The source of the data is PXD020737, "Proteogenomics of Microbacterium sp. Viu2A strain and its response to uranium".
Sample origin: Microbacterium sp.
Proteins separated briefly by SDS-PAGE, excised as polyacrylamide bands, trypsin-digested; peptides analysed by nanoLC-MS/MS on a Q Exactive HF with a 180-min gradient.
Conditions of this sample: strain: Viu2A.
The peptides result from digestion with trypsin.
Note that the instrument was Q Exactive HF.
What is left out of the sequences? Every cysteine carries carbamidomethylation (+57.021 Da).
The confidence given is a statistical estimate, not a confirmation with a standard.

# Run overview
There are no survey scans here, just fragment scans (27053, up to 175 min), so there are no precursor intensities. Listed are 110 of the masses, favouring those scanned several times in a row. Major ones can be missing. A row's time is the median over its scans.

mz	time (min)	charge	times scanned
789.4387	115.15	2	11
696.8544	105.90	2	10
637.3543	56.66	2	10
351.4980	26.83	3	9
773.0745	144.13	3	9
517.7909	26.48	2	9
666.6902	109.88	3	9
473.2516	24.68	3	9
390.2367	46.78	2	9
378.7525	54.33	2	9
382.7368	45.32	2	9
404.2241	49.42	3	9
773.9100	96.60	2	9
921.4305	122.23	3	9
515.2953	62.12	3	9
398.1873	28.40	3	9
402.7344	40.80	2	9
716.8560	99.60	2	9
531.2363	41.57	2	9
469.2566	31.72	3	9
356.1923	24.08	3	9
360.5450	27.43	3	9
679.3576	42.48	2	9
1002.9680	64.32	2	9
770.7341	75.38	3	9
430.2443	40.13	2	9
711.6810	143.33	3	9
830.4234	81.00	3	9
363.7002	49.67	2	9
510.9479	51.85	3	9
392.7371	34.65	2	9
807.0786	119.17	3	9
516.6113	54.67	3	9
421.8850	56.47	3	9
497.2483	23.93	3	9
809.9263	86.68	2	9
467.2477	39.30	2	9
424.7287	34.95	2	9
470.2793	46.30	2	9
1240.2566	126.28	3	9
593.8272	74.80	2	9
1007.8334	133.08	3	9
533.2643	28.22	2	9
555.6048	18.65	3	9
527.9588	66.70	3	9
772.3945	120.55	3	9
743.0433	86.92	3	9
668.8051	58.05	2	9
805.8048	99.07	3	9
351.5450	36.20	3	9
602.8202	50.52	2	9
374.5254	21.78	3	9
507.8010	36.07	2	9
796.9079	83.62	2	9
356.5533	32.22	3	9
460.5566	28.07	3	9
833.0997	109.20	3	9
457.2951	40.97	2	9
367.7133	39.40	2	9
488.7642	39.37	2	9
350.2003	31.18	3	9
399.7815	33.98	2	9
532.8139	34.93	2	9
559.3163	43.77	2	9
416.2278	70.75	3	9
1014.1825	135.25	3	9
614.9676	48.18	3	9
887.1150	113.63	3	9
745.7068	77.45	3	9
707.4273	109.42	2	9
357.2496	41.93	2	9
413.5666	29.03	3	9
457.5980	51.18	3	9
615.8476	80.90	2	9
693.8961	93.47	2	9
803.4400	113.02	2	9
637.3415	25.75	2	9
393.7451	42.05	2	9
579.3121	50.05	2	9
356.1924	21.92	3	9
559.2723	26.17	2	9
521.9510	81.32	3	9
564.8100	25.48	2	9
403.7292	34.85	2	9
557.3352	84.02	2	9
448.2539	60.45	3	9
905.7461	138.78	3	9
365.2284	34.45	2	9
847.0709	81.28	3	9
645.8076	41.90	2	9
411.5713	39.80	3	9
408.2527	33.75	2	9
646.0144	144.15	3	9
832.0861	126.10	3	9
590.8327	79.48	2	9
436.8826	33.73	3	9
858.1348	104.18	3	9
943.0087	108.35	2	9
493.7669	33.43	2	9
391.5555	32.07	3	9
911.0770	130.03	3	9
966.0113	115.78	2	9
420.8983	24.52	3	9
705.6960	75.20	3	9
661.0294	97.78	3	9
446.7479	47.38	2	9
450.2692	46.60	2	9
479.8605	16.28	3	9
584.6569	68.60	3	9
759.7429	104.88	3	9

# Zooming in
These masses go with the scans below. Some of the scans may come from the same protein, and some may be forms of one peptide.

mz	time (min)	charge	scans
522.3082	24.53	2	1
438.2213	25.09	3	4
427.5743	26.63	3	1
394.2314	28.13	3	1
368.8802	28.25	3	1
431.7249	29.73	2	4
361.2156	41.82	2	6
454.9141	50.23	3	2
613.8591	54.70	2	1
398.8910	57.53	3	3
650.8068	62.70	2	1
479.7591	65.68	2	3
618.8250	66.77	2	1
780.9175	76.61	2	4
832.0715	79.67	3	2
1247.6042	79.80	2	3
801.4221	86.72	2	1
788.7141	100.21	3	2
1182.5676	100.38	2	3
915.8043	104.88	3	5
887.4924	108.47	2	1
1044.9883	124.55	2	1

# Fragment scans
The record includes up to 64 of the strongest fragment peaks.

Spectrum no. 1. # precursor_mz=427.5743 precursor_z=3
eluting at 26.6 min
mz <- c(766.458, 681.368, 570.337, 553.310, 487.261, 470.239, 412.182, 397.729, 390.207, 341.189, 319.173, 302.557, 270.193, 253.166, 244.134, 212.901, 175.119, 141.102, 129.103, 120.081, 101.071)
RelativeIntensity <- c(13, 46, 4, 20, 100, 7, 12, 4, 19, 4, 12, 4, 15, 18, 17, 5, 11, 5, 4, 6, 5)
Sequence: LRPGEQLPASGR
Posterior probability: 99%
Assigned peaks:
175.12	y1
319.17	y3
390.21	y4
487.26	y5
244.13	y5^2+
270.19	b2
553.31	b5
681.37	b6
341.19	b6^2+
397.73	b7^2+
470.24	y5-NH3
253.17	b2-NH3
412.18	internal-PGEQ
101.07	Imm-Q

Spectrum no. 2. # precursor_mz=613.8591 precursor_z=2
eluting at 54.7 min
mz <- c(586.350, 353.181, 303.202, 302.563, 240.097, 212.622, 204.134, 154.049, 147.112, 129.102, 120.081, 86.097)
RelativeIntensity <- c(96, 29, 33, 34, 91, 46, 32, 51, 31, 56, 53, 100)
Sequence: QQLATVPSVVGK
Posterior probability: 90%
Assigned peaks:
147.11	y1
204.13	y2
303.20	y3
586.35	y6
129.10	y1-H2O
240.10	b2-NH3
353.18	b3-NH3
86.10	Imm-L/I

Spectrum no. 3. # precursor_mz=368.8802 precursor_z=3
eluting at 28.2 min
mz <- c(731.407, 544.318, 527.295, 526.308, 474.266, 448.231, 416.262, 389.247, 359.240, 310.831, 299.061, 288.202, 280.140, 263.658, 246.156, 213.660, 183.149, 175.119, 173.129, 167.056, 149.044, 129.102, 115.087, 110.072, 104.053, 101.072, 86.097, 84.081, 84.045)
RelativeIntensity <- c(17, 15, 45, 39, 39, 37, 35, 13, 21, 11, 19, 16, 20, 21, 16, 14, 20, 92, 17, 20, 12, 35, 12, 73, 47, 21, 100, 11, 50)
Sequence: AAHPALQQLR
Posterior probability: 99%
Assigned peaks:
175.12	y1
288.20	y2
416.26	y3
544.32	y4
280.14	b3
448.23	b5
526.31	y4-H2O
527.30	y4-NH3
115.09	a2
84.05	Imm-Q-NH3
86.10	Imm-L/I
101.07	Imm-Q
110.07	Imm-H

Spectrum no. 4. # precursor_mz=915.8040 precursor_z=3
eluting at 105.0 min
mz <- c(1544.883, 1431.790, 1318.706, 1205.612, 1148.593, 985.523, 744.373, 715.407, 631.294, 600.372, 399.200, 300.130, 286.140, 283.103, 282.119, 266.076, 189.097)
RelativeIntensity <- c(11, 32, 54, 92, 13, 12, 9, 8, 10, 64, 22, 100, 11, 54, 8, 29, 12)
Sequence: NGQVDAVTTDEAILIGYAAQDPDKLK
Posterior probability: 90%
Assigned peaks:
600.37	y5
715.41	y6
985.52	y9
1148.59	y10
1205.61	y11
1318.71	y12
1431.79	y13
1544.88	y14
300.13	b3
399.20	b4
282.12	b3-H2O
283.10	b3-NH3
286.14	internal-VDA

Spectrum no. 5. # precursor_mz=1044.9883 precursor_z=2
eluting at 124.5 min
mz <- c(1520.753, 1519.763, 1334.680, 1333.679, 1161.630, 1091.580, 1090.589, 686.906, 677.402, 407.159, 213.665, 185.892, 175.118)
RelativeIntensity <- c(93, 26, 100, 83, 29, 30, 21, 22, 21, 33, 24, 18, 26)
Sequence: AYDGYWGDAGQIDEIIFR
Posterior probability: 90%
Assigned peaks:
175.12	y1
677.40	y5
1090.59	y9
1161.63	y10
1333.68	y12
1519.76	y13
407.16	b4
1334.68	y12 isotope

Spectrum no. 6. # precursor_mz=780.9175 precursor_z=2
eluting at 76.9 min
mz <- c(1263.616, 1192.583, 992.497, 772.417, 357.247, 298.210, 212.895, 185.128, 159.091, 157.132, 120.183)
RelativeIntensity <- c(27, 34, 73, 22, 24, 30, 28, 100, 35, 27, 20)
Sequence: ALLAEAGYTEANPLK
Posterior probability: 90%
Assigned peaks:
357.25	y3
772.42	y7
992.50	y9
1192.58	y11
1263.62	y12
185.13	b2
298.21	b3
157.13	a2

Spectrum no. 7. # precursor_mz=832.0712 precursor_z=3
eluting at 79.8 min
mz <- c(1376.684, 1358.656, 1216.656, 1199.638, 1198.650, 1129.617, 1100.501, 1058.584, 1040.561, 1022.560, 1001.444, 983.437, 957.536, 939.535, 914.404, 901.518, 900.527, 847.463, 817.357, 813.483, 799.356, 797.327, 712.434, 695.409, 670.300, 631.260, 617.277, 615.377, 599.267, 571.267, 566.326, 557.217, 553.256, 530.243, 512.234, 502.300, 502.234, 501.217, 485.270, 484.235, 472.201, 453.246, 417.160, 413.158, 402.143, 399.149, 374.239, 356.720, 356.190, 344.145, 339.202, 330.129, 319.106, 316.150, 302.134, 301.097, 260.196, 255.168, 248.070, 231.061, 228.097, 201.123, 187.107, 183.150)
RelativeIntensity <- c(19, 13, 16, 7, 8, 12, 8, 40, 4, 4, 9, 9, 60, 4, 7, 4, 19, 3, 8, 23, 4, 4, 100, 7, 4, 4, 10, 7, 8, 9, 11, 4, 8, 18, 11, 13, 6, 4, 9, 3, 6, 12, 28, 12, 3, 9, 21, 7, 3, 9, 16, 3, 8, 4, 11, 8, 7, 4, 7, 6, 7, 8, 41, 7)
Sequence: SVDDLSAETTVCSATGSTPIQNIK
Posterior probability: 99%
Assigned peaks:
260.20	y2
374.24	y3
502.30	y4
615.38	y5
712.43	y6
356.72	y6^2+
813.48	y7
957.54	y9
1058.58	y10
1129.62	y11
1216.66	y12
1376.68	y13
187.11	b2
302.13	b3
417.16	b4
530.24	b5
617.28	b6
817.36	b8
485.27	y4-NH3
695.41	y6-NH3
1040.56	y10-H2O
1198.65	y12-H2O
399.15	b4-H2O
512.23	b5-H2O
599.27	b6-H2O
670.30	b7-H2O
1001.44	b10-H2O
1100.50	b11-H2O
201.12	internal-LS
231.06	internal-DD
248.07	internal-CS
301.10	internal-CSA-H2O
316.15	internal-DLS
319.11	internal-CSA
330.13	internal-VDD
339.20	internal-PIQ
344.15	internal-DDL
356.19	internal-IQN
453.25	internal-PIQN
566.33	internal-PIQNI

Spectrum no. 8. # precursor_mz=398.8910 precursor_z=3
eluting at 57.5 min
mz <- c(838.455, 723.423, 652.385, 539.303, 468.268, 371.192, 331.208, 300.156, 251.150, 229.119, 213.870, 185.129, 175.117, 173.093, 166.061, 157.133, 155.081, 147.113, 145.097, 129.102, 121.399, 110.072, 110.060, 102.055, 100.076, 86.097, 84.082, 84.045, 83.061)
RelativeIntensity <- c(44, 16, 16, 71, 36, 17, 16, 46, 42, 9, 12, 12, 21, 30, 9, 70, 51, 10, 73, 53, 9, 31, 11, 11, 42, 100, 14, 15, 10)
Sequence: ATALDAIAHGVR
Posterior probability: 99%
Assigned peaks:
175.12	y1
331.21	y3
468.27	y4
539.30	y5
652.39	y6
723.42	y7
838.46	y8
173.09	b2
155.08	b2-H2O
145.10	a2
157.13	internal-AL-CO
185.13	internal-AL
229.12	internal-LD
300.16	internal-ALD
371.19	internal-ALDA
86.10	Imm-L/I
110.07	Imm-H

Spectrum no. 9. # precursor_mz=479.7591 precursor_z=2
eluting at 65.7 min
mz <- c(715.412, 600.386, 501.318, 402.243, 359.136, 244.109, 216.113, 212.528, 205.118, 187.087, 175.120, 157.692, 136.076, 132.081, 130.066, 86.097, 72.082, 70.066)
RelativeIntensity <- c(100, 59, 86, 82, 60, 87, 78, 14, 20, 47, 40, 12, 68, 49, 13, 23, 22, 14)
Sequence: GWDVVGVAR
Posterior probability: 99%
Assigned peaks:
175.12	y1
402.24	y4
501.32	y5
600.39	y6
715.41	y7
244.11	b2
359.14	b3
216.11	a2
72.08	Imm-V

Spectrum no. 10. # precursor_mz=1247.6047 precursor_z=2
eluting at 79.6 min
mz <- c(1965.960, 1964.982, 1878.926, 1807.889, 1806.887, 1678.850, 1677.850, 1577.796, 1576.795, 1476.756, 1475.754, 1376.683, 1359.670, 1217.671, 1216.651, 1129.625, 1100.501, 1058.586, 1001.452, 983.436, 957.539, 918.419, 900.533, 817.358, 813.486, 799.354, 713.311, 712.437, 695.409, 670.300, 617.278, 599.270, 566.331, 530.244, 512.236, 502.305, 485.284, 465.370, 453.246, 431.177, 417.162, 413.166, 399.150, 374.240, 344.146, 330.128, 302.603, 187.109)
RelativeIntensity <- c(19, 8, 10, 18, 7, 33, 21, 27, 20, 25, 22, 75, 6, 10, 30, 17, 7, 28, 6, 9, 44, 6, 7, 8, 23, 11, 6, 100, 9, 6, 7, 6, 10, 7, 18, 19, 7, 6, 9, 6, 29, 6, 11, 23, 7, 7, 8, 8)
Same neutral mass as scan 7, at another charge and at about the same time. Recurring here: that scan's y4, y6, y7, y9, y10, y11, y12 and y13.
Sequence: SVDDLSAETTVCSATGSTPIQNIK
Posterior probability: 99%
Assigned peaks:
374.24	y3
502.31	y4
712.44	y6
813.49	y7
957.54	y9
1058.59	y10
1129.63	y11
1216.65	y12
1376.68	y13
1475.75	y14
1576.80	y15
1677.85	y16
1806.89	y17
1964.98	y19
187.11	b2
417.16	b4
530.24	b5
617.28	b6
817.36	b8
918.42	b9
695.41	y6-NH3
1359.67	y13-NH3
399.15	b4-H2O
512.24	b5-H2O
599.27	b6-H2O
670.30	b7-H2O
799.35	b8-H2O
1001.45	b10-H2O
1100.50	b11-H2O
330.13	internal-VDD
344.15	internal-DDL
431.18	internal-DDLS
453.25	internal-PIQN
566.33	internal-PIQNI
1476.76	y14 isotope
1577.80	y15 isotope
1678.85	y16 isotope

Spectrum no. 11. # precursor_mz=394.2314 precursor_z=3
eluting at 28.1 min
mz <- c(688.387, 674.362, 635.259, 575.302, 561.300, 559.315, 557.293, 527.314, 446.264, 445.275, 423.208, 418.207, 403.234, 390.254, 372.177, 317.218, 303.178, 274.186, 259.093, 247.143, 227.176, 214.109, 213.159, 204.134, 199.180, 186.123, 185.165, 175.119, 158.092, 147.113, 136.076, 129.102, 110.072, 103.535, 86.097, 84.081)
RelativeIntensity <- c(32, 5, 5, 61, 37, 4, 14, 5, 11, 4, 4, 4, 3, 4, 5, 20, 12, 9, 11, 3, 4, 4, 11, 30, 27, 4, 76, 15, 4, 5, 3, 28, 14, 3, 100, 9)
Sequence: no confident match

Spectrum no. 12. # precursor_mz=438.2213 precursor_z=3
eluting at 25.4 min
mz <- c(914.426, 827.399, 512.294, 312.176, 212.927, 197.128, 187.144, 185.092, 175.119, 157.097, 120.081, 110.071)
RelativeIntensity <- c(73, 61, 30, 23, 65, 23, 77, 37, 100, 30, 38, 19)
Sequence: LTSPSGEESLHR
Posterior probability: 90%
Assigned peaks:
175.12	y1
312.18	y2
512.29	y4
827.40	y7
914.43	y8
197.13	b2-H2O
187.14	a2
157.10	internal-SP-CO
185.09	internal-SP
110.07	Imm-H

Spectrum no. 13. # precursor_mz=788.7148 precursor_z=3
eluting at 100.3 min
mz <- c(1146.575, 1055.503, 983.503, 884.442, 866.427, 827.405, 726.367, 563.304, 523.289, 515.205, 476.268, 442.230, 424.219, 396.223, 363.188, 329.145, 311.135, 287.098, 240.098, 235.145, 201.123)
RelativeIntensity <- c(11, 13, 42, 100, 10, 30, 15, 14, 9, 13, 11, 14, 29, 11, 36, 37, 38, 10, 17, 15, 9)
Sequence: EQAIVNGDIDYYVGTYSITDK
Posterior probability: 99%
Assigned peaks:
363.19	y3
476.27	y4
563.30	y5
726.37	y6
884.44	y8
983.50	y9
1146.58	y10
329.15	b3
442.23	b4
1055.50	b10
866.43	y8-H2O
240.10	b2-H2O
311.14	b3-H2O
424.22	b4-H2O
523.29	b5-H2O
201.12	internal-SI
287.10	internal-NGD

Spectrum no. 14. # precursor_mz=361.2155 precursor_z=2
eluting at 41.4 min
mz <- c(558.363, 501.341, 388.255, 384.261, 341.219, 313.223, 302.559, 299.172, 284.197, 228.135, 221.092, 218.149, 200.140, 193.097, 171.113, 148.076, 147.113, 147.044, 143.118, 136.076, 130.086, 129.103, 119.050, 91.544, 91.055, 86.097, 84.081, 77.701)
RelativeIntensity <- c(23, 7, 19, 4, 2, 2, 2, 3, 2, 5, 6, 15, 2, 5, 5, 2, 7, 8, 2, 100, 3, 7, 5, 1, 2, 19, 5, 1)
Sequence: YGIGLAK
Posterior probability: 99%
Assigned peaks:
147.11	y1
218.15	y2
388.26	y4
501.34	y5
558.36	y6
221.09	b2
129.10	y1-H2O
130.09	y1-NH3
200.14	y2-H2O
313.22	y3-H2O
193.10	a2
143.12	internal-GI-CO
171.11	internal-GI
228.14	internal-GIG
284.20	internal-IGL
341.22	internal-GIGL
84.08	Imm-K-NH3
86.10	Imm-L/I
136.08	Imm-Y

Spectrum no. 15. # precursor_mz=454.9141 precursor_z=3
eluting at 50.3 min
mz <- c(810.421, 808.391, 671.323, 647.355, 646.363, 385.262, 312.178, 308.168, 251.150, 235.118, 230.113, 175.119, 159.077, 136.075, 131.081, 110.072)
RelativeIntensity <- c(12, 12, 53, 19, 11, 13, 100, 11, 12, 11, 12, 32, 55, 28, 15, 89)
Sequence: TGAVLIHPFDHR
Posterior probability: 99%
Assigned peaks:
175.12	y1
312.18	y2
671.32	y5
808.39	y6
159.08	b2
230.11	b3
131.08	a2
235.12	internal-HP
251.15	internal-IH
110.07	Imm-H

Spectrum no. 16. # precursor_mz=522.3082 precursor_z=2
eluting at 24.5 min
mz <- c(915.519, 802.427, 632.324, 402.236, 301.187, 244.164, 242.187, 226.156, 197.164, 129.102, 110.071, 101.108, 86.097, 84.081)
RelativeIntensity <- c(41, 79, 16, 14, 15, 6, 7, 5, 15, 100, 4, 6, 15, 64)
Sequence: KLPLGM[Oxidation]GRR
Posterior probability: 90%
Assigned peaks:
802.43	y7
915.52	y8
242.19	b2
101.11	a1
84.08	Imm-K-NH3
86.10	Imm-L/I

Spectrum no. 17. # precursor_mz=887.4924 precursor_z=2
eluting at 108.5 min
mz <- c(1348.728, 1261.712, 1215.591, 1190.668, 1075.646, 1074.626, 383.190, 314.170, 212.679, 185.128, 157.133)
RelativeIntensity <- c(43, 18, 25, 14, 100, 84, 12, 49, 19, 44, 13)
Sequence: LAELSADPTASFVLIAR
Posterior probability: 60%
Assigned peaks:
1074.63	y10
185.13	b2
314.17	b3
157.13	a2

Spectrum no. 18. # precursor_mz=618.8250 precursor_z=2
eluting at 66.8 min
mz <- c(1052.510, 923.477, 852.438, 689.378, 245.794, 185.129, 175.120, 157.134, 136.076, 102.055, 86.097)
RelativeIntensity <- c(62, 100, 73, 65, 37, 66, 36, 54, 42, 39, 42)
Sequence: LAEAYGCLAIR
Posterior probability: 99%
Assigned peaks:
175.12	y1
689.38	y6
852.44	y7
923.48	y8
1052.51	y9
185.13	b2
157.13	a2
86.10	Imm-L/I
102.06	Imm-E
136.08	Imm-Y

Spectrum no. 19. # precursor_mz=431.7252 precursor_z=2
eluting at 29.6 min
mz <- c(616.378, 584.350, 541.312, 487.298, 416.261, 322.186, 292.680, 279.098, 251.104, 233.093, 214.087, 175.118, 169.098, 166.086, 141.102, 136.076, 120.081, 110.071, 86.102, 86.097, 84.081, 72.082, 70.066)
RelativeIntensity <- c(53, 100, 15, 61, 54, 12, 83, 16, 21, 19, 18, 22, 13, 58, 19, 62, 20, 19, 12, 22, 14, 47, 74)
Sequence: YDPAAVAR
Posterior probability: 99%
Assigned peaks:
175.12	y1
416.26	y4
487.30	y5
584.35	y6
292.68	y6^2+
279.10	b2
251.10	a2
141.10	internal-PA-CO
169.10	internal-PA
70.07	Imm-P
72.08	Imm-V
136.08	Imm-Y

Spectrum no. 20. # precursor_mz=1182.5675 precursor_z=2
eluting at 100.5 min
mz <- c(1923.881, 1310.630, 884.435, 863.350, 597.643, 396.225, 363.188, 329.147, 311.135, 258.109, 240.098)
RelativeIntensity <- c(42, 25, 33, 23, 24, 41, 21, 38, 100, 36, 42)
Same neutral mass as scan 13, in a different charge state and at about the same time. The peaks in common include that scan's b3, y3 and y8.
Sequence: EQAIVNGDIDYYVGTYSITDK
Posterior probability: 60%
Assigned peaks:
363.19	y3
884.44	y8
258.11	b2
329.15	b3
240.10	b2-H2O
311.14	b3-H2O

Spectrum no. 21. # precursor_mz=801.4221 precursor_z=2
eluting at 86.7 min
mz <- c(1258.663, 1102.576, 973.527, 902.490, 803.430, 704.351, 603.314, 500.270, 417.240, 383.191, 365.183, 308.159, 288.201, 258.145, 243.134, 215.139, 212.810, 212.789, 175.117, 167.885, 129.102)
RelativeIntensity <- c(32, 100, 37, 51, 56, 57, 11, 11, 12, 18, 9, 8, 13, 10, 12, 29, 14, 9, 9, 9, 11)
Sequence: no confident match

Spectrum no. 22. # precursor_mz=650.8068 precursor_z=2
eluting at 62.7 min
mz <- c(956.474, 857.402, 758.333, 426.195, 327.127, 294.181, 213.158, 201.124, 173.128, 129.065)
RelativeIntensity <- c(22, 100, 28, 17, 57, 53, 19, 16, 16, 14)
Sequence: AGDTVVAYDDFK
Posterior probability: 90%
Assigned peaks:
294.18	y2
758.33	y6
857.40	y7
956.47	y8
129.07	b2
327.13	b4-H2O
426.20	b5-H2O
173.13	internal-TV-CO
201.12	internal-TV

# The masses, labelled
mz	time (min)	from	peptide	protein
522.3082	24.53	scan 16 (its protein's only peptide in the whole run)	KLPLGM[Oxidation]GRR	NAD(P)/FAD-dependent oxidoreductase (A0AAJ5VAU2) (rests on one peptide)
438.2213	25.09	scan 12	LTSPSGEESLHR	glgE
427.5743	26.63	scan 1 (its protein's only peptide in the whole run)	LRPGEQLPASGR	SURF1-like protein (A0AAJ6AR93) (rests on one peptide)
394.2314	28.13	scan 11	unknown	-
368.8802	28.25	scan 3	AAHPALQQLR	glgE
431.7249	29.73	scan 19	YDPAAVAR	Glycosyltransferase (A0AAJ5SHE8)
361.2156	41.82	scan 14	YGIGLAK	ABC transporter substrate-binding protein (A0A4Y4B383)
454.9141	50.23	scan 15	TGAVLIHPFDHR	ilvA
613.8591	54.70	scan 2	QQLATVPSVVGK	Transglycosylase domain-containing protein (A0AAJ5V9S9)
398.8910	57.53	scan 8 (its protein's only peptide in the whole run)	ATALDAIAHGVR	nicotinamidase (A0A4Y4B1Y8) (rests on one peptide)
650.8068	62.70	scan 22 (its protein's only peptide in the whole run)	AGDTVVAYDDFK	Sulfurtransferase (A0AAJ5VB09) (rests on one peptide)
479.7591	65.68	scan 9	GWDVVGVAR	SDR family oxidoreductase (A0ACD4B2B6)
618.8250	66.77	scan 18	LAEAYGCLAIR	Acetolactate synthase (A0AAJ5SGX7)
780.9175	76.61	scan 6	ALLAEAGYTEANPLK	ABC transporter substrate-binding protein (A0ACD4B8U1)
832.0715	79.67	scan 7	SVDDLSAETTVCSATGSTPIQNIK	ABC transporter substrate-binding protein (A0A4Y4B383)
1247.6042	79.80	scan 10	SVDDLSAETTVCSATGSTPIQNIK	ABC transporter substrate-binding protein (A0A4Y4B383)
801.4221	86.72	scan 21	unknown	-
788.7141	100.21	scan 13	EQAIVNGDIDYYVGTYSITDK	ABC transporter substrate-binding protein (A0A4Y4B383)
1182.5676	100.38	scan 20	EQAIVNGDIDYYVGTYSITDK (uncertain)	ABC transporter substrate-binding protein (A0A4Y4B383), if the peptide is right
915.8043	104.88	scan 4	NGQVDAVTTDEAILIGYAAQDPDKLK	ABC transporter substrate-binding protein (A0A4Y4B383)
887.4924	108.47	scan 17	LAELSADPTASFVLIAR (uncertain)	anthranilate synthase (A0AAJ5SHN7), if the peptide is right
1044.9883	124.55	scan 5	AYDGYWGDAGQIDEIIFR	ABC transporter substrate-binding protein (A0ACD4B8U1)

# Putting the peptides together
- Scans 3 and 12: 2 peptides of Alpha-1,4-glucan:maltose-1-phosphate maltosyltransferase (glgE, A0A4Y4B2D8, Microbacterium maritypicum). These scans cover residues 103-114 and 604-613 of its 713 residues.
- Scans 4, 7, 10, 13 and 14: 4 peptides of ABC transporter substrate-binding protein (F6W70_15615, A0A4Y4B383, Microbacterium maritypicum). These scans cover residues 125-145, 173-196, 219-244 and 255-261 of its 305 residues. Scan 20 may belong here too.
- Scans 5 and 6: 2 peptides of ABC transporter substrate-binding protein (NMQ05_03915, A0ACD4B8U1, Microbacterium maritypicum). These scans cover residues 251-268 and 383-397 of its 557 residues.